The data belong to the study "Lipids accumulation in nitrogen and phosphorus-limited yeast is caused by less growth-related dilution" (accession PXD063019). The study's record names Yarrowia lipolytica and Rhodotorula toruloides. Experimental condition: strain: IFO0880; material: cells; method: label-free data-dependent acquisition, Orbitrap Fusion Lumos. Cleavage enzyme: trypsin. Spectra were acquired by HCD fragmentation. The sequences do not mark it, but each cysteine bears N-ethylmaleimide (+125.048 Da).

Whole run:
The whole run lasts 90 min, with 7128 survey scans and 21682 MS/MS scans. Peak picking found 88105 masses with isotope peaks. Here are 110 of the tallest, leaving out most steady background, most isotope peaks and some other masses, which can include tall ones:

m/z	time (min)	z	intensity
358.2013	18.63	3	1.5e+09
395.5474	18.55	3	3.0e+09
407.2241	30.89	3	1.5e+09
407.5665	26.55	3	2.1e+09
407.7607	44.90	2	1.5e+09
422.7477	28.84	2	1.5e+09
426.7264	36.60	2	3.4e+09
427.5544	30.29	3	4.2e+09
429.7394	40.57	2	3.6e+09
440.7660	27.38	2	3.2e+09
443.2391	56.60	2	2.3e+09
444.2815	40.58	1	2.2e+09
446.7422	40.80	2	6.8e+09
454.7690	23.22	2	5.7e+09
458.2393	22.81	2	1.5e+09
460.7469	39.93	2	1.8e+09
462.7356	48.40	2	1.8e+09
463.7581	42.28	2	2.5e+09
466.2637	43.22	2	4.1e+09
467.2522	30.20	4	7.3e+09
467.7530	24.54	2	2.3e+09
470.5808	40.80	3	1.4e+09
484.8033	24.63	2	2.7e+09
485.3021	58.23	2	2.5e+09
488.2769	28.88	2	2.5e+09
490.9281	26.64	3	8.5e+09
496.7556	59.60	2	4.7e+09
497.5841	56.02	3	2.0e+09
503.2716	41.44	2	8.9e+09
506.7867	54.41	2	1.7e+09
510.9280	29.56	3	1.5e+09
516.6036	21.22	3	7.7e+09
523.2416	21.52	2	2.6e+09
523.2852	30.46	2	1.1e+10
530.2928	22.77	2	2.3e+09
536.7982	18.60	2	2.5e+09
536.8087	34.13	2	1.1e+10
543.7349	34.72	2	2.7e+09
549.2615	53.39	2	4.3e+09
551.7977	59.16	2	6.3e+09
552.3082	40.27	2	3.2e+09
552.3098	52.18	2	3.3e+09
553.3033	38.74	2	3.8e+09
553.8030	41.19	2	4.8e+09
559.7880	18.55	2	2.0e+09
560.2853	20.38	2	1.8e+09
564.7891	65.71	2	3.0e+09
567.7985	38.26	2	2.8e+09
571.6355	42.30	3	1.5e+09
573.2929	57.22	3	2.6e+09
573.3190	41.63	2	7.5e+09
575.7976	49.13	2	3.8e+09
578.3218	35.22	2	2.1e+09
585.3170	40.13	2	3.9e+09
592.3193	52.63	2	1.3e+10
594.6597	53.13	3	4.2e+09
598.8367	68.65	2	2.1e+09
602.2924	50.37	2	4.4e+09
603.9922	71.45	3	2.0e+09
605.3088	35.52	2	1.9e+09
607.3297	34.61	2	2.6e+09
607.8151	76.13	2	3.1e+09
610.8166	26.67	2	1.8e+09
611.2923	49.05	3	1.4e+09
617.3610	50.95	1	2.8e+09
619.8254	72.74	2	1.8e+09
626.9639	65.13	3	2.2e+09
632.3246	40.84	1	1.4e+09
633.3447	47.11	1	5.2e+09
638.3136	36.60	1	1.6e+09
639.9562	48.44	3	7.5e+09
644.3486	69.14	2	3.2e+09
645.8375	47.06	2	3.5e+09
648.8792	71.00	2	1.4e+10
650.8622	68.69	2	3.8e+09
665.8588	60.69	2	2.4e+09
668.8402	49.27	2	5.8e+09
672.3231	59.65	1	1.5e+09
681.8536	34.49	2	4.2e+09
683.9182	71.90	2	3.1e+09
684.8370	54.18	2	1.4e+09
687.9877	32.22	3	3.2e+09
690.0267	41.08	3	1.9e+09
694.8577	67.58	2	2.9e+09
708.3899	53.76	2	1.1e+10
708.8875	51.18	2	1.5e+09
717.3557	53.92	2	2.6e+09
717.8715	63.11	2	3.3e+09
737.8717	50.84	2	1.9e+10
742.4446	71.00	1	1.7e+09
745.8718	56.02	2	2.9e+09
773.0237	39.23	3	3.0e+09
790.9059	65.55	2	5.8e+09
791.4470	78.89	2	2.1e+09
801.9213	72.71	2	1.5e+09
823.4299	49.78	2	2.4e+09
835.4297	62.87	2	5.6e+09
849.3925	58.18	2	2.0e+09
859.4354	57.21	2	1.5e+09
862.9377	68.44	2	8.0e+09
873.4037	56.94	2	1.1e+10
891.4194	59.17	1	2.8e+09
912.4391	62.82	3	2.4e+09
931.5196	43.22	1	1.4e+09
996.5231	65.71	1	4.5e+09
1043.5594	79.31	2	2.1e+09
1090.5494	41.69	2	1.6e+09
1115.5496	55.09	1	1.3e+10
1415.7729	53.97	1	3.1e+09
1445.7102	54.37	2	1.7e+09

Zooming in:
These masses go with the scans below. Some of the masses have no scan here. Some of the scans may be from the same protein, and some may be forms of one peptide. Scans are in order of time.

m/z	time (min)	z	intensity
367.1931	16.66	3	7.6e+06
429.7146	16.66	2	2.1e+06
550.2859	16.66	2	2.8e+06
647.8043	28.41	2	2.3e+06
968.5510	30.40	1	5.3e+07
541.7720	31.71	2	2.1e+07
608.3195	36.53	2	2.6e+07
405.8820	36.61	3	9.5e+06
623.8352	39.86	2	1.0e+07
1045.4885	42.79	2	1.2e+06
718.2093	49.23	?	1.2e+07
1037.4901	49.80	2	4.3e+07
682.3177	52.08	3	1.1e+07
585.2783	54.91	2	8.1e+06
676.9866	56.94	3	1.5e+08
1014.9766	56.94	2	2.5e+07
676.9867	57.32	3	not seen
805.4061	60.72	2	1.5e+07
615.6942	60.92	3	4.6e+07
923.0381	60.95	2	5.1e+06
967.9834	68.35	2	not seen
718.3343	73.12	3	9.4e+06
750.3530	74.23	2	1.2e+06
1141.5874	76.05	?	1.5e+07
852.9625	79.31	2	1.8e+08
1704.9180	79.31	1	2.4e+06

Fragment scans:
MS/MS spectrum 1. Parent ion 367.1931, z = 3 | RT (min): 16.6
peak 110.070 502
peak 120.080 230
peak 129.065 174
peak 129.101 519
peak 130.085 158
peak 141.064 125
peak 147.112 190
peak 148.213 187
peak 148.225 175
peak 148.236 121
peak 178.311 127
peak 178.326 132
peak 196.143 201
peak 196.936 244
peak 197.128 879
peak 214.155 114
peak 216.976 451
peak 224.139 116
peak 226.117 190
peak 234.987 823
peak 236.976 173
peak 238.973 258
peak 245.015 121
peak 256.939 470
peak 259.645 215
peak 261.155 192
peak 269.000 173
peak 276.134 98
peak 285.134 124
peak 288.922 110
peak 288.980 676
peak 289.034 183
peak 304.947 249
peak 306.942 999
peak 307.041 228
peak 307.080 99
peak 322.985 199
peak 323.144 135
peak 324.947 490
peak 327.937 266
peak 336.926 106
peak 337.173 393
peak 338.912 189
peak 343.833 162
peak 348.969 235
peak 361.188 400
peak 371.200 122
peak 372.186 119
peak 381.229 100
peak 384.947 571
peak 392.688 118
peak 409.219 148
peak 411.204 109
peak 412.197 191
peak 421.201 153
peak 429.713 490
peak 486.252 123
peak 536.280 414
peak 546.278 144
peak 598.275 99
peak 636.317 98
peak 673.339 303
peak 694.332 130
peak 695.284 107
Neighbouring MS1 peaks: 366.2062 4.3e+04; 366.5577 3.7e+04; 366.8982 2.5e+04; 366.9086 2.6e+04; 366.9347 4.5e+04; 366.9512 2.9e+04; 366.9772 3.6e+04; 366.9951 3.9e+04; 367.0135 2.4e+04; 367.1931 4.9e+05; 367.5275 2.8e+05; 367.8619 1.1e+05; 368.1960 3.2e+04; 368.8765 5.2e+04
Fragment assignments: 110.070 [imm H], 120.080 [imm F], 129.101 [y1-H2O], 130.085 [y1-NH3], 147.112 [y1], 214.155 [a2], 224.139 [b2-H2O], 261.155 [y2], 323.144 [int GQH], 337.173 [y5++], 361.188 [precursor-H2O+++], 371.200 [y3-H2O], 372.186 [y3-NH3], 392.688 [y6-NH3++], 409.219 [b4-H2O], 411.204 [b7-H2O++], 421.201 [y7-NH3++], 429.713 [y7++], 486.252 [y8++], 536.280 [y4], 546.278 [b5-H2O], 673.339 [y5], 694.332 [b6-NH3]
Likeliest peptide: QLGQHFQNK
Assignment confidence: confident
From: P-loop containing nucleoside triphosphate hydrolase protein (FGENESH: predicted gene_11.23, A0A0K3CR32)

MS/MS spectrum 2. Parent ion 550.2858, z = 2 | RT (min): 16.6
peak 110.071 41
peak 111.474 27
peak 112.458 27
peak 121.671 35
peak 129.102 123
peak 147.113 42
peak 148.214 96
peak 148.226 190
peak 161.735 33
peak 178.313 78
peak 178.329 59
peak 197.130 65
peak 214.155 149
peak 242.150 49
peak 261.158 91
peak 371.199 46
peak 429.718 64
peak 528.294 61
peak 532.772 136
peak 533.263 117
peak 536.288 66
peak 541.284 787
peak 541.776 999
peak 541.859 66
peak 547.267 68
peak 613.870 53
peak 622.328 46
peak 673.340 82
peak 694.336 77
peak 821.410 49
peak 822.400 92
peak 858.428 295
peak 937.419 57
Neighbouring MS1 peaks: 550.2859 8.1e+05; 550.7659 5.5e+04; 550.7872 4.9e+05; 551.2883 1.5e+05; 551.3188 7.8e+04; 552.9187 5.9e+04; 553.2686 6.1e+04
Same neutral mass as scan 1, in a different charge state and at about the same time. Recurring here: scan 1's y1, y2, y4, y5 and y7++.
Fragment assignments: 110.071 [imm H], 129.102 [y1-H2O], 147.113 [y1], 214.155 [a2], 242.150 [b2], 261.158 [y2], 429.718 [y7++], 536.288 [y4], 541.284 [precursor-H2O++], 541.776 [precursor-NH3++], 547.267 [b5-NH3], 673.340 [y5], 694.336 [b6-NH3], 821.410 [b7-H2O], 822.400 [b7-NH3], 858.428 [y7]
Likeliest peptide: QLGQHFQNK
Assignment confidence: confident
From: P-loop containing nucleoside triphosphate hydrolase protein (FGENESH: predicted gene_11.23, A0A0K3CR32)

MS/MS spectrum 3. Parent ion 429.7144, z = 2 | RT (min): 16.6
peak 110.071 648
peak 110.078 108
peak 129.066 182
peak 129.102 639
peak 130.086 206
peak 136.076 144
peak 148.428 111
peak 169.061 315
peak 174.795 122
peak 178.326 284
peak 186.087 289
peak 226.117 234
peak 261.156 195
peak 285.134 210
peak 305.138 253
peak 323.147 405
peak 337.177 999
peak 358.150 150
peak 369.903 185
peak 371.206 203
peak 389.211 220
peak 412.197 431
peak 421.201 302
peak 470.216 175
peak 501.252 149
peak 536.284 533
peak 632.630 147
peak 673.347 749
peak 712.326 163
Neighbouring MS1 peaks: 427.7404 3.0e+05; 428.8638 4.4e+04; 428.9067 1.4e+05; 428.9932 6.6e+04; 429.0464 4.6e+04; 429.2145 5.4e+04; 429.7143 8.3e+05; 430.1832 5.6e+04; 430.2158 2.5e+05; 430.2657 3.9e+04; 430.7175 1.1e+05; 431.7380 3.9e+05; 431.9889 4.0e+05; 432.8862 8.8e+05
Relative to scan 2, this peptide measures about 241.14 Da lighter. The two peak together, so the shorter may have broken off the longer in the ion source. Shared peaks include scan 2's y2, y4 and y5.
Fragment assignments: 110.071 [imm H], 129.102 [y1-H2O], 130.086 [y1-NH3], 169.061 [b2-NH3], 186.087 [b2], 261.156 [y2], 285.134 [int HF], 305.138 [b3-H2O], 323.147 [b3], 337.177 [y5++], 371.206 [y3-H2O], 389.211 [y3], 421.201 [precursor-NH3++], 470.216 [b4], 536.284 [y4], 673.347 [y5], 712.326 [b6]
Likeliest peptide: GQHFQNK
Assignment confidence: confident
From: P-loop containing nucleoside triphosphate hydrolase protein (FGENESH: predicted gene_11.23, A0A0K3CR32)

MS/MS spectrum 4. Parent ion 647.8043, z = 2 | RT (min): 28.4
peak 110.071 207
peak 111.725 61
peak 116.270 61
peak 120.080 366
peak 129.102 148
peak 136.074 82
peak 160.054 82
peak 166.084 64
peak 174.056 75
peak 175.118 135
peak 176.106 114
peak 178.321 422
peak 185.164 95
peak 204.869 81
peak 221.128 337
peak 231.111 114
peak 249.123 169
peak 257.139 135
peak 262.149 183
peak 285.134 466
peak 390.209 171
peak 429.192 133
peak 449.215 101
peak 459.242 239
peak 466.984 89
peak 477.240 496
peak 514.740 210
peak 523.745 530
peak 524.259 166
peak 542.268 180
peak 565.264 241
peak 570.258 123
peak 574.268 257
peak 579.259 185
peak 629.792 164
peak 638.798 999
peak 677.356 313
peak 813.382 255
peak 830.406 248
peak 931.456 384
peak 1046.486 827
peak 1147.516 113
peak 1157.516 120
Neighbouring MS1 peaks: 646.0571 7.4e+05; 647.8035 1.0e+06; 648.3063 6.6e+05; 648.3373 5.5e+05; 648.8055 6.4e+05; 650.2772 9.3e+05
Fragment assignments: 110.071 [imm H], 120.080 [imm F], 175.118 [y1], 221.128 [a2], 231.111 [b2-H2O], 249.123 [b2], 262.149 [y2], 390.209 [y3], 477.240 [y4], 514.740 [y9-H2O++], 523.745 [y9++], 565.264 [y10-H2O++], 574.268 [y10++], 638.798 [precursor-H2O++], 677.356 [y6], 813.382 [y7-NH3], 830.406 [y7], 931.456 [y8], 1046.486 [y9], 1147.516 [y10]
Likeliest peptide: FTDTH[+15.9949]SLSQSR
Assignment confidence: probable
From: P-loop containing nucleoside triphosphate hydrolase protein (FGENESH: predicted gene_11.23, A0A0K3CR32)

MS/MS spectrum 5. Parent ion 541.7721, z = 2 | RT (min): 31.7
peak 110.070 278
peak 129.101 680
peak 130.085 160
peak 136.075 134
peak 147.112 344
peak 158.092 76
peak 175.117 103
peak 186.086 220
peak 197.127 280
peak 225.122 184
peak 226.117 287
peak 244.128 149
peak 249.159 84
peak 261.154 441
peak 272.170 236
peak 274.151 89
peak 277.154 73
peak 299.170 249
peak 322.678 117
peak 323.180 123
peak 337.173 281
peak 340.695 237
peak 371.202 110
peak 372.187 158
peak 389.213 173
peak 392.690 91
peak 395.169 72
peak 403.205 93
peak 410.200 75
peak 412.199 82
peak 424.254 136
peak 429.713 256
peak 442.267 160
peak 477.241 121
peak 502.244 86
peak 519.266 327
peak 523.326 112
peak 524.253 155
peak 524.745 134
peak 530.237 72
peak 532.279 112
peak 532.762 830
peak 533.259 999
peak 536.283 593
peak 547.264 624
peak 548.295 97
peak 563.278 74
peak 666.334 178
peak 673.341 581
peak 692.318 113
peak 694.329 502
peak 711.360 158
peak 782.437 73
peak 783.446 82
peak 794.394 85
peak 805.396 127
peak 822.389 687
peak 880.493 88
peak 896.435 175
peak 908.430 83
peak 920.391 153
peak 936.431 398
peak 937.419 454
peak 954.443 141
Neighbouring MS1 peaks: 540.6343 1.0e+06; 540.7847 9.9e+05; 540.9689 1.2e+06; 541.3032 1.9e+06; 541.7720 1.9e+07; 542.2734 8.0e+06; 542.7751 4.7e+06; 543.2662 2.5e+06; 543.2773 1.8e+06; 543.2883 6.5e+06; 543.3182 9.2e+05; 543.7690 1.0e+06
Compared with scan 2, the neutral mass is about 17.03 Da lighter. The peaks in common include that scan's y1, y2, y4, y5 and y7++. Moved by the same mass: scan 2's b2 to 225.122.
Fragment assignments: 110.070 [imm H], 129.101 [y1-H2O], 130.085 [y1-NH3], 147.112 [y1], 158.092 [int GQ-CO], 186.086 [int GQ], 197.127 [a2], 225.122 [b2], 244.128 [y2-NH3], 261.154 [y2], 299.170 [int LGQ], 337.173 [y5++], 371.202 [y3-H2O], 372.187 [y3-NH3], 389.213 [y3], 392.690 [y6-NH3++], 410.200 [b4], 429.713 [y7++], 519.266 [a5], 530.237 [b5-NH3], 532.762 [precursor-H2O++], 533.259 [precursor-NH3++], 536.283 [y4], 547.264 [b5], 666.334 [a6], 673.341 [y5], 694.329 [b6], 794.394 [a7], 822.389 [b7], 908.430 [a8], 936.431 [b8]
Likeliest peptide: [-17.0265]-QLGQHFQNK
Assignment confidence: confident
From: P-loop containing nucleoside triphosphate hydrolase protein (FGENESH: predicted gene_11.23, A0A0K3CR32)

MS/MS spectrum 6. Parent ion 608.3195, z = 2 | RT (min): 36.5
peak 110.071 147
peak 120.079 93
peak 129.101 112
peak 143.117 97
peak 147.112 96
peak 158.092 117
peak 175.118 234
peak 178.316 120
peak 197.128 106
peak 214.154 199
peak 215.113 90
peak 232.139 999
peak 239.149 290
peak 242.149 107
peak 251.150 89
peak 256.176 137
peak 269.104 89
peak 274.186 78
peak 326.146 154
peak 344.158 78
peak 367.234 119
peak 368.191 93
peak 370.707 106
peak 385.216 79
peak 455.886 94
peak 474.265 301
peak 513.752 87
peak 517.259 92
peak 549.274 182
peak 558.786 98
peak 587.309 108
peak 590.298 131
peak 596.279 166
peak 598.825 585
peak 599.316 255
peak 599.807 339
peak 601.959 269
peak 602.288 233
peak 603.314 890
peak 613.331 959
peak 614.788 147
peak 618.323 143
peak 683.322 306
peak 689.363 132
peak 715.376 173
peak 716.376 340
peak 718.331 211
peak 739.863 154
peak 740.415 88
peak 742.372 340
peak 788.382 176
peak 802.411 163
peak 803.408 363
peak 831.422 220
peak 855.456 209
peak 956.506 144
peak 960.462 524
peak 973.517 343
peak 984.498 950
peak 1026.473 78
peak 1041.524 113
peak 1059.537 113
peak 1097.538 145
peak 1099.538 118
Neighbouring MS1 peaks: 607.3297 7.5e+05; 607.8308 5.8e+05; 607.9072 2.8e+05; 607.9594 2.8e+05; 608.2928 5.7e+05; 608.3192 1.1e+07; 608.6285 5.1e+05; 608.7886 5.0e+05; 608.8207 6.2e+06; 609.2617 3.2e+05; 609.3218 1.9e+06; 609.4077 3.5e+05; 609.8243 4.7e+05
Fragment assignments: 158.092 [y1-NH3], 175.118 [y1], 215.113 [y2-NH3], 232.139 [y2], 239.149 [b2-NH3], 256.176 [b2], 344.158 [y3-NH3], 368.191 [b3-NH3], 385.216 [b3], 474.265 [y4], 558.786 [y9++], 599.316 [precursor-H2O++], 599.807 [precursor-NH3++], 603.314 [y5], 613.331 [b5], 718.331 [y6], 742.372 [b6], 831.422 [y7], 855.456 [b7], 956.506 [a8], 960.462 [y8], 984.498 [b8], 1041.524 [b9], 1099.538 [y9-NH3]
Likeliest peptide: VRELDELEGR
Assignment confidence: confident
From: RHTO0S03e09516g1_1 (RHTO0S_03e09516g, A0A061ASW7)

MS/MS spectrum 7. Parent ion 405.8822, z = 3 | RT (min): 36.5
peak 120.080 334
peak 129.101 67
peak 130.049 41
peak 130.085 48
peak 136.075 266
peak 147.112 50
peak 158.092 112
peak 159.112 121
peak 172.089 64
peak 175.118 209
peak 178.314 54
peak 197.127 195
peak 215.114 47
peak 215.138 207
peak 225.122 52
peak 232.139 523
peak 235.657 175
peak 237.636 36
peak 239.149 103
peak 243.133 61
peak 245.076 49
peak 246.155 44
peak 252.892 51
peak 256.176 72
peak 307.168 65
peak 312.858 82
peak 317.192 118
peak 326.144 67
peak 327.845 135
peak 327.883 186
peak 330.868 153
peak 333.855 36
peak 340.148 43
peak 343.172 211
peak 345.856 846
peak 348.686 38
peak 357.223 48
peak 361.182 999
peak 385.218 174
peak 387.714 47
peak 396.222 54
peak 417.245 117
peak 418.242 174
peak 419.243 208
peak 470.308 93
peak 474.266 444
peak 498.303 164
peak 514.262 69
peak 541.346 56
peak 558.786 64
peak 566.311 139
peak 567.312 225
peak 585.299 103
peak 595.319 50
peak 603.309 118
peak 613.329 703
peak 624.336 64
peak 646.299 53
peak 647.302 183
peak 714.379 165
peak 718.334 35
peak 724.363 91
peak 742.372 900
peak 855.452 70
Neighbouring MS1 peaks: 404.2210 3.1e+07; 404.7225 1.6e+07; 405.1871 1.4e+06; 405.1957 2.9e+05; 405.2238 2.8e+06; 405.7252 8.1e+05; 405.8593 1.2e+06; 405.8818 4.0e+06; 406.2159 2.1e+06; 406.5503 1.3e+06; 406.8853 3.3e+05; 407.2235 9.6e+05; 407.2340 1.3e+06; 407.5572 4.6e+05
The same neutral mass as scan 6, in a different charge state and at about the same time. The peaks in common include that scan's b6, b7, y1, y2, y4, y5, y6 and y9++.
Fragment assignments: 120.080 [b2-NH3++], 158.092 [y1-NH3], 172.089 [y3-H2O++], 175.118 [y1], 215.114 [y2-NH3], 215.138 [int EL-CO], 225.122 [int EL-H2O], 232.139 [y2], 237.636 [y4++], 239.149 [b2-NH3], 243.133 [int EL], 245.076 [int DE], 256.176 [b2], 307.168 [b5++], 343.172 [y3-H2O], 357.223 [a3], 361.182 [y3], 385.218 [b3], 470.308 [a4], 474.266 [y4], 498.303 [b4], 514.262 [int RELD], 558.786 [y9++], 585.299 [y5-H2O], 595.319 [b5-H2O], 603.309 [y5], 613.329 [b5], 714.379 [a6], 718.334 [y6], 724.363 [b6-H2O], 742.372 [b6], 855.452 [b7]
Likeliest peptide: VRELDELEGR
Assignment confidence: confident
From: RHTO0S03e09516g1_1 (RHTO0S_03e09516g, A0A061ASW7)

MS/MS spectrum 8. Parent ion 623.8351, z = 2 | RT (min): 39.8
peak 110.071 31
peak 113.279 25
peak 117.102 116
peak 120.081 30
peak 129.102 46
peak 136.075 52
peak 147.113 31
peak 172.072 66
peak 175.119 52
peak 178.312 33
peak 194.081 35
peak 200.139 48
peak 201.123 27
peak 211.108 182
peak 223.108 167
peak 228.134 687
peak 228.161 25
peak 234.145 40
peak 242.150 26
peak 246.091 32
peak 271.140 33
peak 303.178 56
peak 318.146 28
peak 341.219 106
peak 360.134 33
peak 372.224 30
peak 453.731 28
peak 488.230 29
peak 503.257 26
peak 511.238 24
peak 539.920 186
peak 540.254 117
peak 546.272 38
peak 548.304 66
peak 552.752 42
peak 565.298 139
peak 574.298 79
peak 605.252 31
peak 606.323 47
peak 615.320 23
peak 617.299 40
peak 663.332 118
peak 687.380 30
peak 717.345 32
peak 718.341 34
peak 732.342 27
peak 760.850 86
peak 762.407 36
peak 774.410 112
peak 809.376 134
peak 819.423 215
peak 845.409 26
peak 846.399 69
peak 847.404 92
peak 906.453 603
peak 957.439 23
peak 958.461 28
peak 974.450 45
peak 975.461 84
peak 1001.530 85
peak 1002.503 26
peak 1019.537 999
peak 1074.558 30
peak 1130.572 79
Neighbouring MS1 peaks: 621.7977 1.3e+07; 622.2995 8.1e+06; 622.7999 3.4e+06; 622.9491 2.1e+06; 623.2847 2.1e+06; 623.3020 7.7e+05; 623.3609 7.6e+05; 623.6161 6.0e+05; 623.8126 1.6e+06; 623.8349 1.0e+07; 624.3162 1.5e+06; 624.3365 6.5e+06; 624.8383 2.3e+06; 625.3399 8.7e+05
Fragment assignments: 129.102 [y1-H2O], 147.113 [y1], 200.139 [a2], 201.123 [int LS], 211.108 [b2-NH3], 228.134 [b2], 234.145 [y2], 242.150 [int QL], 341.219 [b3], 453.731 [y9++], 548.304 [y5], 565.298 [y11-H2O++], 574.298 [y11++], 615.320 [precursor-NH3++], 663.332 [y6], 762.407 [y7], 819.423 [y8], 906.453 [y9], 1001.530 [y10-H2O], 1002.503 [y10-NH3], 1019.537 [y10], 1130.572 [y11-NH3]
Likeliest peptide: VQLSGVDNSISK
Assignment confidence: confident
From: P-loop containing nucleoside triphosphate hydrolase protein (FGENESH: predicted gene_11.23, A0A0K3CR32)

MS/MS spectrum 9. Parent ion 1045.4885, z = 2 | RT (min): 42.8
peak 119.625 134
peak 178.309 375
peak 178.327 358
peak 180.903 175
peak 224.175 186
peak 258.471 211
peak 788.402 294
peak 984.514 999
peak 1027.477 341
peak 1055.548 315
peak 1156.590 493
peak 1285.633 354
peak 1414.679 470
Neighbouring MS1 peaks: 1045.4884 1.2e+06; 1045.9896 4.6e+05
Fragment assignments: 788.402 [y8], 984.514 [y10], 1055.548 [y11], 1156.590 [y12], 1285.633 [y13], 1414.679 [y14]
Likeliest peptide: DSVM[+15.9949]QVEETAPVQADAGAQK
Assignment confidence: probable
From: tRNA (guanine(26)-N(2))-dimethyltransferase (FGENESH: predicted gene_15.164, A0A0K3CQN6)

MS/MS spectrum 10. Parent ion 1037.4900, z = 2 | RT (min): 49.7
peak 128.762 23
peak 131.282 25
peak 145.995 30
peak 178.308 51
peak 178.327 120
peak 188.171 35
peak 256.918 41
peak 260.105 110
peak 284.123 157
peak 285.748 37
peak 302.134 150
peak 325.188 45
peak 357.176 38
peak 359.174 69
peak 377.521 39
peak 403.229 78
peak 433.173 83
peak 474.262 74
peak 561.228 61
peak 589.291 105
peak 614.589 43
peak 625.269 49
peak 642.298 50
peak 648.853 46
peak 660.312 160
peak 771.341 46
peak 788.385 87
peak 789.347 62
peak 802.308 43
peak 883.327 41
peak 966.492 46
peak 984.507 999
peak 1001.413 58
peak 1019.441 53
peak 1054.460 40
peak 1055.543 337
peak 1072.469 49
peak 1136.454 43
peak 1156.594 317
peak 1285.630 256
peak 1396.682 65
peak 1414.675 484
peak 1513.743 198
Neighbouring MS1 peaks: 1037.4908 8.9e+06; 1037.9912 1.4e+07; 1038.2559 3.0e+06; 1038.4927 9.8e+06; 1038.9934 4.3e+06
Against scan 9, this peptide measures about 16.00 Da lighter. Shared peaks include scan 9's y8, y10, y11, y12 and y13.
Fragment assignments: 260.105 [int MQ], 284.123 [b3-H2O], 302.134 [b3], 325.188 [int PVQ], 357.176 [int QVE], 359.174 [int VMQ], 403.229 [y4], 433.173 [b4], 474.262 [y5], 561.228 [b5], 589.291 [y6], 642.298 [b6-H2O], 771.341 [b7-H2O], 788.385 [y8], 789.347 [b7], 966.492 [y10-H2O], 984.507 [y10], 1001.413 [b9-H2O], 1019.441 [b9], 1055.543 [y11], 1072.469 [b10-H2O], 1156.594 [y12], 1285.630 [y13], 1396.682 [y14-H2O], 1513.743 [y15]
Likeliest peptide: DSVMQVEETAPVQADAGAQK
Assignment confidence: confident
From: tRNA (guanine(26)-N(2))-dimethyltransferase (FGENESH: predicted gene_15.164, A0A0K3CQN6)

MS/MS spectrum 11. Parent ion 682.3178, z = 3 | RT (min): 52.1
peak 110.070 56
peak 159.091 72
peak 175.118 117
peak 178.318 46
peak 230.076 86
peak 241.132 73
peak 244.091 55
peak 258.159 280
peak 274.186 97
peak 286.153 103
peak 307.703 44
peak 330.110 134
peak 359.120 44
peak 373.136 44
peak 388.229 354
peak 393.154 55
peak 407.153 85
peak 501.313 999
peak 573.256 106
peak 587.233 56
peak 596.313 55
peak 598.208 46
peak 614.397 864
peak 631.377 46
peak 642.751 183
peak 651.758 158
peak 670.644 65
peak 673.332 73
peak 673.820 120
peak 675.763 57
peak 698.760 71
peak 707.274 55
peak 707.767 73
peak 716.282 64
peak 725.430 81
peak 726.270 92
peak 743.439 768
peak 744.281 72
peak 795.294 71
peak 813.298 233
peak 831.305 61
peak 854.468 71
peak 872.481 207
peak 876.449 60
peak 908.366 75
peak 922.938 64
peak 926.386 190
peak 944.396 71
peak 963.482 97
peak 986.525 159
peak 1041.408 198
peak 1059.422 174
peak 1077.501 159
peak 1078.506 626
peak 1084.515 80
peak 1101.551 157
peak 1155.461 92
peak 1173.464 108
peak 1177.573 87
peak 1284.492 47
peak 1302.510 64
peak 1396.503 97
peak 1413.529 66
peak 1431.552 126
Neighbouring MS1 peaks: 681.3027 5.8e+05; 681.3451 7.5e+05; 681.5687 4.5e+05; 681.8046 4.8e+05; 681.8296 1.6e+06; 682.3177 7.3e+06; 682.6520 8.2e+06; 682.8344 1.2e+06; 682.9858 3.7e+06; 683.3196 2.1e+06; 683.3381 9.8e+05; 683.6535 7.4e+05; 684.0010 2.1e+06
Fragment assignments: 110.070 [imm H], 175.118 [y1], 230.076 [int DN], 244.091 [int NE], 274.186 [y2], 307.703 [y5++], 330.110 [b3-H2O], 359.120 [int DNE], 373.136 [int NEE], 388.229 [y3], 407.153 [b7-H2O++], 501.313 [y4], 587.233 [b10++], 598.208 [b5-H2O], 614.397 [y5], 642.751 [b11-H2O++], 651.758 [b11++], 707.274 [b12-H2O++], 707.767 [b12-NH3++], 716.282 [b12++], 725.430 [y6-H2O], 726.270 [b6-H2O], 743.439 [y6], 744.281 [b6], 813.298 [b7-H2O], 831.305 [b7], 854.468 [y7-H2O], 872.481 [y7], 922.938 [y15++], 926.386 [b8-H2O], 944.396 [b8], 986.525 [y8], 1041.408 [b9-H2O], 1059.422 [b9], 1084.515 [y9-NH3], 1101.551 [y9], 1155.461 [b10-H2O], 1173.464 [b10], 1284.492 [b11-H2O], 1302.510 [b11], 1413.529 [b12-H2O], 1431.552 [b12]
Likeliest peptide: EAM[+15.9949]MHQSLDNEEILNVR
Assignment confidence: probable
Other candidates: EAMM[+15.9949]HQSLDNEEILNVR (unlikely)
From: RHTO0S03e09516g1_1 (RHTO0S_03e09516g, A0A061ASW7)

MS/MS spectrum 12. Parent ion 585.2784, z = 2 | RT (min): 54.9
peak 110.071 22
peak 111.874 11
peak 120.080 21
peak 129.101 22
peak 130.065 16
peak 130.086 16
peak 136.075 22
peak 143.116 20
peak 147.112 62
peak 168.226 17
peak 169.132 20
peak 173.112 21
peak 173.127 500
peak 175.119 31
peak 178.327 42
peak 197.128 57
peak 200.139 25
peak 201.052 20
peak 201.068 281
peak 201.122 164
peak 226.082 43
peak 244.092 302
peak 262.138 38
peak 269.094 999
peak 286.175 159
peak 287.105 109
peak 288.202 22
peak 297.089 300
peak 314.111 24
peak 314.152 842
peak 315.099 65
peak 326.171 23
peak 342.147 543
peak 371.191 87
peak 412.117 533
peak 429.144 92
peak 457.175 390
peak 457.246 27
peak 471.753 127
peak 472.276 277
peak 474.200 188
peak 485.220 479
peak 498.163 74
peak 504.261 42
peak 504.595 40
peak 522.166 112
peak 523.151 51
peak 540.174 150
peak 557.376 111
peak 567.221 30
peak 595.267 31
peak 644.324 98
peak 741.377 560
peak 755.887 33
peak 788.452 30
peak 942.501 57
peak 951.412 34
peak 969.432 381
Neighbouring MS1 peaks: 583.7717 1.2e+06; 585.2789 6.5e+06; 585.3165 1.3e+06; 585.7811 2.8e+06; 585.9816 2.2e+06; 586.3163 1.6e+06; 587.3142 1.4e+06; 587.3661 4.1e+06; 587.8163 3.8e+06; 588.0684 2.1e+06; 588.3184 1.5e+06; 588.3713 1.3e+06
Fragment assignments: 129.101 [y1-H2O], 130.086 [y1-NH3], 147.112 [y1], 173.127 [a2], 201.122 [b2], 262.138 [y2], 314.152 [y6-NH3++], 326.171 [int DPL], 371.191 [y7++], 472.276 [y4], 485.220 [y8++], 498.163 [int CPGD], 595.267 [int PGDPLD], 644.324 [y6], 741.377 [y7], 951.412 [y8-H2O], 969.432 [y8]
Likeliest peptide: SICPGDPLDK
Assignment confidence: confident
From: P-loop containing nucleoside triphosphate hydrolase protein (FGENESH: predicted gene_11.23, A0A0K3CR32)

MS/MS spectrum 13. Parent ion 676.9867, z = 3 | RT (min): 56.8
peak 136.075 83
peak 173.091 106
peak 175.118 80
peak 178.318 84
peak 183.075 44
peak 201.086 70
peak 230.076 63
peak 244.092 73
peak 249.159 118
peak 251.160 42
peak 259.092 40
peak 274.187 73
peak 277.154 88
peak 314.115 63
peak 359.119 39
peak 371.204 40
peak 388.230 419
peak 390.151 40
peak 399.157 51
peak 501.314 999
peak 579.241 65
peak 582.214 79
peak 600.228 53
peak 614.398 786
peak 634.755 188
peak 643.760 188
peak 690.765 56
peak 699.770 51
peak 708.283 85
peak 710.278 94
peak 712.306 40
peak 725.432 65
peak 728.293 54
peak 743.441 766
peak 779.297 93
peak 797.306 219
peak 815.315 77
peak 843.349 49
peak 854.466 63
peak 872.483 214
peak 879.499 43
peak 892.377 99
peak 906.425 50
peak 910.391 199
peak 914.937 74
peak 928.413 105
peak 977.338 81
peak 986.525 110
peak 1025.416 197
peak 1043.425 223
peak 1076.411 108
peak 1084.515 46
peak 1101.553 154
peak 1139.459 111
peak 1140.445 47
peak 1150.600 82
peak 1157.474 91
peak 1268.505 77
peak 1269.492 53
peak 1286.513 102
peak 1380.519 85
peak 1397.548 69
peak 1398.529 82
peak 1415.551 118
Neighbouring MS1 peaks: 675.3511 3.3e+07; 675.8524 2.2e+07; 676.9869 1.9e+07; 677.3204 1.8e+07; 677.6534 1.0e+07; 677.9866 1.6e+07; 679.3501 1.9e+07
Compared with scan 11, this peptide measures about 15.99 Da lighter. The peaks in common include scan 11's y2, y3, y4, y5, y6, y7, y8 and y9. Moved by the same mass, divided by the ion's charge: that scan's b6 to 728.293, b7 to 815.315, b9 to 1043.425, b10 to 1157.474, b10++ to 579.241.
Fragment assignments: 173.091 [a2], 175.118 [y1], 183.075 [b2-H2O], 201.086 [b2], 230.076 [int DN], 244.092 [int NE], 251.160 [y4++], 259.092 [int EE], 274.187 [y2], 314.115 [b3-H2O], 359.119 [int DNE], 371.204 [y3-NH3], 388.230 [y3], 399.157 [b7-H2O++], 501.314 [y4], 579.241 [b10++], 582.214 [b5-H2O], 600.228 [b5], 614.398 [y5], 634.755 [b11-H2O++], 643.760 [b11++], 699.770 [b12-NH3++], 708.283 [b12++], 710.278 [b6-H2O], 725.432 [y6-H2O], 728.293 [b6], 743.441 [y6], 797.306 [b7-H2O], 815.315 [b7], 854.466 [y7-H2O], 872.483 [y7], 906.425 [y15-NH3++], 910.391 [b8-H2O], 914.937 [y15++], 986.525 [y8], 1025.416 [b9-H2O], 1043.425 [b9], 1084.515 [y9-NH3], 1101.553 [y9], 1139.459 [b10-H2O], 1140.445 [b10-NH3], 1157.474 [b10], 1268.505 [b11-H2O], 1269.492 [b11-NH3], 1286.513 [b11], 1397.548 [b12-H2O], 1398.529 [b12-NH3], 1415.551 [b12]
Likeliest peptide: EAMMHQSLDNEEILNVR
Assignment confidence: confident
From: RHTO0S03e09516g1_1 (RHTO0S_03e09516g, A0A061ASW7)

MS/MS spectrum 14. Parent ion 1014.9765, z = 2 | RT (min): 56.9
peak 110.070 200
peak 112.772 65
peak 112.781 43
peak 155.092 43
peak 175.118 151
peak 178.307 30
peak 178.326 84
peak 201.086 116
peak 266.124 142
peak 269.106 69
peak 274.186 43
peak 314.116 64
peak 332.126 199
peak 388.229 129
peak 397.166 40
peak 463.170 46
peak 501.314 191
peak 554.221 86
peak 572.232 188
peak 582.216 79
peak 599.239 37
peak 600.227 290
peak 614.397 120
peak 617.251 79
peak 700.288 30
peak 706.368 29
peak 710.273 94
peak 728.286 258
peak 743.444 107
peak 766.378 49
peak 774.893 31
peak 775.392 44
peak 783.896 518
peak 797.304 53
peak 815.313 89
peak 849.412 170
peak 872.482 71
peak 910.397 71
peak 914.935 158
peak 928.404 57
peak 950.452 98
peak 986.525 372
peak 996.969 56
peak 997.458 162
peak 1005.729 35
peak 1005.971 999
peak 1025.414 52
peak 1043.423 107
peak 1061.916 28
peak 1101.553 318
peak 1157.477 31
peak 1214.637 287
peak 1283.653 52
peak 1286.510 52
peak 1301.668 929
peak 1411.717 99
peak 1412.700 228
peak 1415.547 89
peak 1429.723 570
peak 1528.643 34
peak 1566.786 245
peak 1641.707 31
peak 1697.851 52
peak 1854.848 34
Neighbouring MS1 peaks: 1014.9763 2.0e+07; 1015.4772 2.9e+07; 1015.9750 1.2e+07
The same neutral mass as scan 13, in a different charge state and at about the same time. The peaks in common include that scan's y3, y4, y5, y6, y7, y8, y9 and y15++.
Fragment assignments: 110.070 [imm H], 175.118 [y1], 201.086 [b2], 266.124 [int HQ], 269.106 [int MH], 274.186 [y2], 314.116 [b3-H2O], 332.126 [b3], 388.229 [y3], 397.166 [int MHQ], 463.170 [b4], 501.314 [y4], 572.232 [a5], 582.216 [b5-H2O], 600.227 [b5], 614.397 [y5], 700.288 [a6], 706.368 [y12-H2O++], 710.273 [b6-H2O], 728.286 [b6], 743.444 [y6], 774.893 [y13-H2O++], 775.392 [y13-NH3++], 783.896 [y13++], 797.304 [b7-H2O], 815.313 [b7], 849.412 [y14++], 872.482 [y7], 910.397 [b8-H2O], 914.935 [y15++], 928.404 [b8], 950.452 [y16++], 986.525 [y8], 1005.971 [precursor-H2O++], 1025.414 [b9-H2O], 1043.423 [b9], 1101.553 [y9], 1157.477 [b10], 1214.637 [y10], 1283.653 [y11-H2O], 1286.510 [b11], 1301.668 [y11], 1411.717 [y12-H2O], 1412.700 [y12-NH3], 1415.547 [b12], 1429.723 [y12], 1528.643 [b13], 1566.786 [y13], 1641.707 [b14], 1854.848 [b16]
Likeliest peptide: EAMMHQSLDNEEILNVR
Assignment confidence: confident
From: RHTO0S03e09516g1_1 (RHTO0S_03e09516g, A0A061ASW7)

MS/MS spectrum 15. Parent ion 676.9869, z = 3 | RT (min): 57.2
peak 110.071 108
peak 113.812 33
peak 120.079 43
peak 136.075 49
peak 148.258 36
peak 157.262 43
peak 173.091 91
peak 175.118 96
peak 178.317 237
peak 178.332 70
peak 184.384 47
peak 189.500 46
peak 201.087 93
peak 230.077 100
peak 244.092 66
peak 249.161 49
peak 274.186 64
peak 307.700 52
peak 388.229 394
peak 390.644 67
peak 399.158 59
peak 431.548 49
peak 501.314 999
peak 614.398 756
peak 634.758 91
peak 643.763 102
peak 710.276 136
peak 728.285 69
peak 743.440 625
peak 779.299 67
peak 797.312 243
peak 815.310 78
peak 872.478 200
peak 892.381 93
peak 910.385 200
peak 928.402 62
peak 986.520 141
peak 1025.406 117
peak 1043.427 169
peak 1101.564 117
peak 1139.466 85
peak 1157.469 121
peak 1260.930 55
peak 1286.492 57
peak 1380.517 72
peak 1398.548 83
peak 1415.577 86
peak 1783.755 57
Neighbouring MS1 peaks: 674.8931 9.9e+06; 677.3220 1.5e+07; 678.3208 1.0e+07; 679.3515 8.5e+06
Same neutral mass as scan 14, at another charge and at about the same time. Recurring here: scan 14's y2, y3, y4, y5, y6, y7, y8 and y9.
Fragment assignments: 110.071 [imm H], 173.091 [a2], 175.118 [y1], 201.087 [b2], 230.077 [int DN], 244.092 [int NE], 274.186 [y2], 307.700 [y5++], 388.229 [y3], 399.158 [b7-H2O++], 501.314 [y4], 614.398 [y5], 634.758 [b11-H2O++], 643.763 [b11++], 710.276 [b6-H2O], 728.285 [b6], 743.440 [y6], 797.312 [b7-H2O], 815.310 [b7], 872.478 [y7], 910.385 [b8-H2O], 928.402 [b8], 986.520 [y8], 1025.406 [b9-H2O], 1043.427 [b9], 1101.564 [y9], 1139.466 [b10-H2O], 1157.469 [b10], 1286.492 [b11], 1398.548 [b12-NH3], 1415.577 [b12]
Likeliest peptide: EAMMHQSLDNEEILNVR
Assignment confidence: confident
From: RHTO0S03e09516g1_1 (RHTO0S_03e09516g, A0A061ASW7)

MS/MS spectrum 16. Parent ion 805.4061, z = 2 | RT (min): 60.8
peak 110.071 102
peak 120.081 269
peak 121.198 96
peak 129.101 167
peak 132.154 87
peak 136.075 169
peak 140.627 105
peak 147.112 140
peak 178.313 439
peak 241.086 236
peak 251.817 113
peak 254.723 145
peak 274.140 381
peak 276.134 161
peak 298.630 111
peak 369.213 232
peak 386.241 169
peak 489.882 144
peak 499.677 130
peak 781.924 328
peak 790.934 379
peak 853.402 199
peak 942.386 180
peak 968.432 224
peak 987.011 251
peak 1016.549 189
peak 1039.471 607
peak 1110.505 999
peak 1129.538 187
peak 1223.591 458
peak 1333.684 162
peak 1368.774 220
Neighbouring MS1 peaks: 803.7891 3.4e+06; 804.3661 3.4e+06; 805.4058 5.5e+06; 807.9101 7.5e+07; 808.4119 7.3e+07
Fragment assignments: 136.075 [imm Y], 274.140 [b3], 369.213 [b4-H2O], 853.402 [y7], 968.432 [y8], 1039.471 [y9], 1110.505 [y10], 1223.591 [y11]
Likeliest peptide: TATLIAADYDASELR
Assignment confidence: probable
From: P-loop containing nucleoside triphosphate hydrolase protein (FGENESH: predicted gene_11.23, A0A0K3CR32)

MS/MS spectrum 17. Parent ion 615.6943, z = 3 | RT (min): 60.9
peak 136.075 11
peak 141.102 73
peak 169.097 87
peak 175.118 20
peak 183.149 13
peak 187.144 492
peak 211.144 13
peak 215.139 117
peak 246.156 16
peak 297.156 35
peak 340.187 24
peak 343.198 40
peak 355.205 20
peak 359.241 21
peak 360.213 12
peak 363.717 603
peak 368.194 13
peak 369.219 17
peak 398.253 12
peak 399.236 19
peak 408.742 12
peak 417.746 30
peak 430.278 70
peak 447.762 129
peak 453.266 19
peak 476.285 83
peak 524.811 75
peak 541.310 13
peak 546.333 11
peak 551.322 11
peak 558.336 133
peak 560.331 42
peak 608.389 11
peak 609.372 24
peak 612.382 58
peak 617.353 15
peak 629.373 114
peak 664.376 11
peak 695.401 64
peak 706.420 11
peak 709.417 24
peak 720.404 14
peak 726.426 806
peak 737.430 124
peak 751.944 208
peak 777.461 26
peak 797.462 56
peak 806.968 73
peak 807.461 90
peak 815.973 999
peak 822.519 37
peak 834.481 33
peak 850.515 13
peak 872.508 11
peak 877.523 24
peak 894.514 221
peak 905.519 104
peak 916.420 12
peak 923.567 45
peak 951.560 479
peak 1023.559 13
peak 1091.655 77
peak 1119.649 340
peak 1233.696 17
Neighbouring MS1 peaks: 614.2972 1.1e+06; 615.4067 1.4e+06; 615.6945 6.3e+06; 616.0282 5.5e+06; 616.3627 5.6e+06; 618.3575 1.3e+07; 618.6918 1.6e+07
Fragment assignments: 141.102 [int PA-CO], 169.097 [int PA], 175.118 [y1], 183.149 [int PL-CO], 187.144 [a2], 211.144 [int PL], 215.139 [b2], 246.156 [y2], 297.156 [int PAQ], 340.187 [int PLE], 343.198 [b3], 355.205 [y7-NH3++], 359.241 [y3], 363.717 [y7++], 368.194 [int APAQ], 398.253 [int QLR], 399.236 [y8++], 430.278 [y4], 447.762 [y9++], 476.285 [b8++], 524.811 [b9++], 541.310 [y5-NH3], 551.322 [b10-H2O++], 558.336 [y5], 560.331 [b10++], 612.382 [b5], 617.353 [y12++], 629.373 [y6], 695.401 [y13++], 726.426 [y7], 751.944 [y14++], 797.462 [y8], 806.968 [y15-H2O++], 807.461 [y15-NH3++], 815.973 [y15++], 822.519 [b7], 872.508 [y16++], 894.514 [y9], 923.567 [a8], 951.560 [b8], 1023.559 [y10], 1091.655 [a10], 1119.649 [b10], 1233.696 [y12]
Likeliest peptide: TIQLRPLEPAPAQALAR
Assignment confidence: confident
From: P-loop containing nucleoside triphosphate hydrolase protein (FGENESH: predicted gene_11.23, A0A0K3CR32)

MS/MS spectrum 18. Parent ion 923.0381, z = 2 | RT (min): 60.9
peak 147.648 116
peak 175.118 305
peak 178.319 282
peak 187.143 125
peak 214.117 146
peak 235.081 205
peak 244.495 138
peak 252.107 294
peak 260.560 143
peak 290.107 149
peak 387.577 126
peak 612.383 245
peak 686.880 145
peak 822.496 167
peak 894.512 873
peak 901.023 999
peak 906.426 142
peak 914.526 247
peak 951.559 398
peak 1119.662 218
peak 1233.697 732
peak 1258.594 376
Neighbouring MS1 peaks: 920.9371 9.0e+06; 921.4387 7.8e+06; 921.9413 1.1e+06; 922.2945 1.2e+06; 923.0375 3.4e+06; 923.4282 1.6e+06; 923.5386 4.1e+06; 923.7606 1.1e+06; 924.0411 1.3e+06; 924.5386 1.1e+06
The same neutral mass as scan 17, at another charge and at about the same time. Shared peaks include that scan's b5, b8, b10, y1, y9 and y12.
Fragment assignments: 175.118 [y1], 187.143 [a2], 612.383 [b5], 686.880 [y13-NH3++], 894.512 [y9], 914.526 [precursor-NH3++], 951.559 [b8], 1119.662 [b10], 1233.697 [y12]
Likeliest peptide: TIQLRPLEPAPAQALAR
Assignment confidence: probable
From: P-loop containing nucleoside triphosphate hydrolase protein (FGENESH: predicted gene_11.23, A0A0K3CR32)

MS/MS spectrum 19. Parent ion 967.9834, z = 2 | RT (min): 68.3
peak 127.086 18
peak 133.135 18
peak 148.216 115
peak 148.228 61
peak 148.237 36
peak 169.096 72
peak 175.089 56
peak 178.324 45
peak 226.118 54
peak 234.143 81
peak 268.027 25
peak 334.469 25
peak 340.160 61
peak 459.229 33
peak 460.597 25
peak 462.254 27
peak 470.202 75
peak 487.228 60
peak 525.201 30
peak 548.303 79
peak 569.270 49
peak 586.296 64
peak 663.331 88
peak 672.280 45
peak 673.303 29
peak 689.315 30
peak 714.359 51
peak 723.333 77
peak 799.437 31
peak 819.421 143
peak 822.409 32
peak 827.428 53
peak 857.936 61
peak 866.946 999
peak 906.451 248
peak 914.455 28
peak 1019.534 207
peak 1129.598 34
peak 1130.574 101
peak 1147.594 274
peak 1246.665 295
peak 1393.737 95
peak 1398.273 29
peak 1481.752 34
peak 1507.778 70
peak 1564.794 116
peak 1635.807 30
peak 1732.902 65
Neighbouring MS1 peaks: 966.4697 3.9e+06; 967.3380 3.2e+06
Relative to scan 8, the neutral mass is about 688.30 Da heavier. The peaks in common include that scan's y2, y5, y6, y8, y9 and y10.
Fragment assignments: 169.096 [int PA], 175.089 [a2], 226.118 [int PAG], 234.143 [y2], 340.160 [int PAGN], 487.228 [int PAGNF], 548.303 [y5], 586.296 [int PAGNFV], 663.331 [y6], 672.280 [b7-NH3], 689.315 [b7], 819.421 [y8], 857.936 [y17-H2O++], 866.946 [y17++], 906.451 [y9], 1019.534 [y10], 1130.574 [y11-NH3], 1147.594 [y11], 1246.665 [y12], 1393.737 [y13], 1507.778 [y14], 1564.794 [y15], 1732.902 [y17]
Likeliest peptide: AMPAGNFVQLSGVDNSISK
Assignment confidence: confident
From: P-loop containing nucleoside triphosphate hydrolase protein (FGENESH: predicted gene_11.23, A0A0K3CR32)

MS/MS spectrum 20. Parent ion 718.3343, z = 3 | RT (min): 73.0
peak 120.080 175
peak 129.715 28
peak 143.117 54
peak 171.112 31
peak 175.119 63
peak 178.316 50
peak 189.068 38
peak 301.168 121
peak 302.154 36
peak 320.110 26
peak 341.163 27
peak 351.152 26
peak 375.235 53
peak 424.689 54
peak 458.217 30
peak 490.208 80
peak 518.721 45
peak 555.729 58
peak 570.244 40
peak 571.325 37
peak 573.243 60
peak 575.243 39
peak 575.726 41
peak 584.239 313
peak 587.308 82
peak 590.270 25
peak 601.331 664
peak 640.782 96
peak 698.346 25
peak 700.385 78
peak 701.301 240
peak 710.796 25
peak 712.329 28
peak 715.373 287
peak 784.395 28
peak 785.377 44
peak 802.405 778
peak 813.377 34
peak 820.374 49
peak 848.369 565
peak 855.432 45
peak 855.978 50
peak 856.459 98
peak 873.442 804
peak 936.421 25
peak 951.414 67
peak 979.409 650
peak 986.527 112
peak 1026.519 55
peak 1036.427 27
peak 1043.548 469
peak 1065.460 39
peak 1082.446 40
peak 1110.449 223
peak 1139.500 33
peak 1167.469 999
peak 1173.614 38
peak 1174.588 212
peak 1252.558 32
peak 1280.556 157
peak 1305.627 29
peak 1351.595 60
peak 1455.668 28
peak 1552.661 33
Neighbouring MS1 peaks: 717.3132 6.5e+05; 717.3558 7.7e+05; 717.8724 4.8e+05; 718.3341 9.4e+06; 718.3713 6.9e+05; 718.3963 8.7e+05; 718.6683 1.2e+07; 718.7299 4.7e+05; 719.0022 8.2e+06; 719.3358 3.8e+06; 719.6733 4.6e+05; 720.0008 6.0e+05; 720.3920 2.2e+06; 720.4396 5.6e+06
Fragment assignments: 120.080 [imm F], 143.117 [int GL-CO], 171.112 [int GL], 175.119 [y1], 189.068 [int MG], 301.168 [y5++], 302.154 [int MGL], 320.110 [int MMG], 351.152 [b5++], 375.235 [y3], 424.689 [b6++], 458.217 [b3], 490.208 [b7++], 555.729 [b8++], 573.243 [b4], 575.726 [b9-NH3++], 584.239 [b9++], 601.331 [y5], 640.782 [b10++], 698.346 [y6-NH3], 701.301 [b5], 712.329 [precursor-H2O+++], 715.373 [y6], 784.395 [y7-H2O], 785.377 [y7-NH3], 802.405 [y7], 820.374 [a6], 848.369 [b6], 855.432 [y8-H2O], 873.442 [y8], 951.414 [a7], 979.409 [b7], 986.527 [y9], 1026.519 [y10-NH3], 1043.548 [y10], 1110.449 [b8], 1167.469 [b9], 1174.588 [y11], 1252.558 [a10], 1280.556 [b10], 1305.627 [y12], 1351.595 [b11], 1552.661 [b13]
Likeliest peptide: RWDDQFMMGLASNPETVR
Assignment confidence: confident
From: P-loop containing nucleoside triphosphate hydrolase protein (FGENESH: predicted gene_11.23, A0A0K3CR32)

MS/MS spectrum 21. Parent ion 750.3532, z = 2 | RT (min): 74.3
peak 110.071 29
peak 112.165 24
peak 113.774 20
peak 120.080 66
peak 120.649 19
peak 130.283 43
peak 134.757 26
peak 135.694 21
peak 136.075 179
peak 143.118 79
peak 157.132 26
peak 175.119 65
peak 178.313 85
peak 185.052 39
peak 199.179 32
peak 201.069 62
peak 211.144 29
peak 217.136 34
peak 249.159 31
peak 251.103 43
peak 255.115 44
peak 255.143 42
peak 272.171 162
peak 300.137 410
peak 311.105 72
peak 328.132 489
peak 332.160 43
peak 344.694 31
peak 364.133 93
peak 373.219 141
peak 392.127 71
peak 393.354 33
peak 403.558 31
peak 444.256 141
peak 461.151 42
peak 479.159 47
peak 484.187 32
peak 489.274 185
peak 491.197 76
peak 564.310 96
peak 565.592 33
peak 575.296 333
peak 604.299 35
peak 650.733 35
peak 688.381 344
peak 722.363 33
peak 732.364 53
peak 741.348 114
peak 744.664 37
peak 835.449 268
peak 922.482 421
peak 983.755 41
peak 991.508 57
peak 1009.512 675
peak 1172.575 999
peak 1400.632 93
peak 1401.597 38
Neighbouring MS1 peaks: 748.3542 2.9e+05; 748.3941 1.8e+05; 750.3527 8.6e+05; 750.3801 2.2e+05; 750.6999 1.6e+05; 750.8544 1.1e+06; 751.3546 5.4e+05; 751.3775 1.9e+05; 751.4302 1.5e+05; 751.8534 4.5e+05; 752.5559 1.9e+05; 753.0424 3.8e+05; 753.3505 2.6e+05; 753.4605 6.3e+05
Fragment assignments: 120.080 [imm F], 136.075 [imm Y], 175.119 [y1], 251.103 [int YS], 255.143 [y2-NH3], 272.171 [y2], 300.137 [a2], 328.132 [b2], 344.694 [y6++], 364.133 [int CY-CO], 373.219 [y3], 392.127 [int CY], 444.256 [y4], 461.151 [int CYS-H2O], 479.159 [int CYS], 491.197 [b3], 575.296 [y5], 688.381 [y6], 741.348 [precursor-H2O++], 835.449 [y7], 922.482 [y8], 991.508 [y9-H2O], 1009.512 [y9], 1172.575 [y10], 1400.632 [y11]
Likeliest peptide: VCYSSFLMATPR
Assignment confidence: confident
From: P-loop containing nucleoside triphosphate hydrolase protein (FGENESH: predicted gene_11.23, A0A0K3CR32)

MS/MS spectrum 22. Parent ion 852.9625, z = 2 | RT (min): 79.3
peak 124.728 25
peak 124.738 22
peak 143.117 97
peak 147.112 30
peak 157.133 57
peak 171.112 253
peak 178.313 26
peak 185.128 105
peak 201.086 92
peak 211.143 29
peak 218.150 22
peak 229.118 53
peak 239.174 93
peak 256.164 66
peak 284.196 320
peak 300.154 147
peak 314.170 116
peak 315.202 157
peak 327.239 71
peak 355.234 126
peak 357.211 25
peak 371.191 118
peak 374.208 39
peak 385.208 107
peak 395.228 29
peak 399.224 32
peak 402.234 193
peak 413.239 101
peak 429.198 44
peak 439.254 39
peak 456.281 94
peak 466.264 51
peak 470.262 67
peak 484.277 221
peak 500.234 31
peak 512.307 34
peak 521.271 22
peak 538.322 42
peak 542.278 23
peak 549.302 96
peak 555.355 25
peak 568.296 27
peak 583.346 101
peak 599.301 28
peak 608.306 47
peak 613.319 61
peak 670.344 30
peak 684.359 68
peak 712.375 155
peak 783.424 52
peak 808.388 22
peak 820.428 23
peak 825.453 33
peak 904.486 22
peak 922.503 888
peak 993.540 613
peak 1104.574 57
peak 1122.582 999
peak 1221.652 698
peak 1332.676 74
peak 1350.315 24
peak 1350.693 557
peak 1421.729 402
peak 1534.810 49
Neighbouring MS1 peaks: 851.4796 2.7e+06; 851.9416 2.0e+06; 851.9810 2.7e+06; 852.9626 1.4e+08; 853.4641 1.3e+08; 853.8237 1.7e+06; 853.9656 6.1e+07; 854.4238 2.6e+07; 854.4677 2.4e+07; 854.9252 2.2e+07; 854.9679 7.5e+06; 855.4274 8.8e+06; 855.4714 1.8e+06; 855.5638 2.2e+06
Fragment assignments: 143.117 [a2], 147.112 [y1], 157.133 [int AL-CO], 171.112 [b2], 185.128 [int AL], 201.086 [int AE], 211.143 [int PL], 218.150 [y2], 229.118 [int EV], 256.164 [int ALA], 284.196 [b3], 300.154 [int AEV], 314.170 [int LAE], 315.202 [y3], 327.239 [a4], 355.234 [b4], 374.208 [int PLY], 385.208 [y4-NH3], 402.234 [y4], 413.239 [int LAEV], 429.198 [int AEVE], 456.281 [a5], 466.264 [b5-H2O], 484.277 [b5], 549.302 [y5], 583.346 [b6], 608.306 [int PLYFS], 783.424 [b8], 825.453 [y7], 904.486 [y8-H2O], 922.503 [y8], 993.540 [y9], 1104.574 [y10-H2O], 1122.582 [y10], 1221.652 [y11], 1332.676 [y12-H2O], 1350.693 [y12], 1421.729 [y13], 1534.810 [y14]
Likeliest peptide: VALAEVEAPLYFSPAK
Assignment confidence: confident
From: tRNA (guanine(26)-N(2))-dimethyltransferase (FGENESH: predicted gene_15.164, A0A0K3CQN6)

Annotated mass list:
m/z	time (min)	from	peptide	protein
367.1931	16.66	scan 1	QLGQHFQNK	P-loop containing nucleoside triphosphate hydrolase protein (A0A0K3CR32)
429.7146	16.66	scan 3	GQHFQNK	P-loop containing nucleoside triphosphate hydrolase protein (A0A0K3CR32)
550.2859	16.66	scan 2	QLGQHFQNK	P-loop containing nucleoside triphosphate hydrolase protein (A0A0K3CR32)
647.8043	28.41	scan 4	FTDTH[+15.9949]SLSQSR	P-loop containing nucleoside triphosphate hydrolase protein (A0A0K3CR32)
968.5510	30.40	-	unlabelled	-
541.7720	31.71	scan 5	[-17.0265]-QLGQHFQNK	P-loop containing nucleoside triphosphate hydrolase protein (A0A0K3CR32)
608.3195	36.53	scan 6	VRELDELEGR	RHTO0S03e09516g1_1 (A0A061ASW7)
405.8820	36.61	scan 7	VRELDELEGR	RHTO0S03e09516g1_1 (A0A061ASW7)
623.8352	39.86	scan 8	VQLSGVDNSISK	P-loop containing nucleoside triphosphate hydrolase protein (A0A0K3CR32)
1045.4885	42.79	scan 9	DSVM[+15.9949]QVEETAPVQADAGAQK	tRNA (guanine(26)-N(2))-dimethyltransferase (A0A0K3CQN6)
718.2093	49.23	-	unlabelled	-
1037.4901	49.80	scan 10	DSVMQVEETAPVQADAGAQK	tRNA (guanine(26)-N(2))-dimethyltransferase (A0A0K3CQN6)
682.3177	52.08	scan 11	EAM[+15.9949]MHQSLDNEEILNVR (site uncertain)	RHTO0S03e09516g1_1 (A0A061ASW7)
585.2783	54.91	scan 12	SICPGDPLDK	P-loop containing nucleoside triphosphate hydrolase protein (A0A0K3CR32)
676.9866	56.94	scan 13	EAMMHQSLDNEEILNVR	RHTO0S03e09516g1_1 (A0A061ASW7)
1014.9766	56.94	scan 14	EAMMHQSLDNEEILNVR	RHTO0S03e09516g1_1 (A0A061ASW7)
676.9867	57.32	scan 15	EAMMHQSLDNEEILNVR	RHTO0S03e09516g1_1 (A0A061ASW7)
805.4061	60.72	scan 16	TATLIAADYDASELR	P-loop containing nucleoside triphosphate hydrolase protein (A0A0K3CR32)
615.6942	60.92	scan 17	TIQLRPLEPAPAQALAR	P-loop containing nucleoside triphosphate hydrolase protein (A0A0K3CR32)
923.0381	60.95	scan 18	TIQLRPLEPAPAQALAR	P-loop containing nucleoside triphosphate hydrolase protein (A0A0K3CR32)
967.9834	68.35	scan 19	AMPAGNFVQLSGVDNSISK	P-loop containing nucleoside triphosphate hydrolase protein (A0A0K3CR32)
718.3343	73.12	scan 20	RWDDQFMMGLASNPETVR	P-loop containing nucleoside triphosphate hydrolase protein (A0A0K3CR32)
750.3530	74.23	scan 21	VCYSSFLMATPR	P-loop containing nucleoside triphosphate hydrolase protein (A0A0K3CR32)
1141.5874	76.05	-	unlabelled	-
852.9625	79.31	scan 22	VALAEVEAPLYFSPAK	tRNA (guanine(26)-N(2))-dimethyltransferase (A0A0K3CQN6)
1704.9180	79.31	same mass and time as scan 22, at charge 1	VALAEVEAPLYFSPAK	tRNA (guanine(26)-N(2))-dimethyltransferase (A0A0K3CQN6)

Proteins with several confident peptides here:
- Scans 1, 2, 3, 4, 5, 8, 12, 16, 17, 18, 19, 20 and 21: 10 peptides of P-loop containing nucleoside triphosphate hydrolase protein (FGENESH: predicted gene_11.23, A0A0K3CR32). These scans cover residues 124-141, 177-187, 552-585, 723-731, 825-836 and 915-941 of its 980 residues.
- Scans 6, 7, 11, 13, 14 and 15: 2 peptides of RHTO0S03e09516g1_1 (RHTO0S_03e09516g, A0A061ASW7). These scans cover residues 204-220 and 258-267 of its 379 residues.
- Scans 9, 10 and 22: 2 peptides of tRNA (guanine(26)-N(2))-dimethyltransferase (FGENESH: predicted gene_15.164, A0A0K3CQN6). These scans cover residues 14-33 and 506-521 of its 644 residues.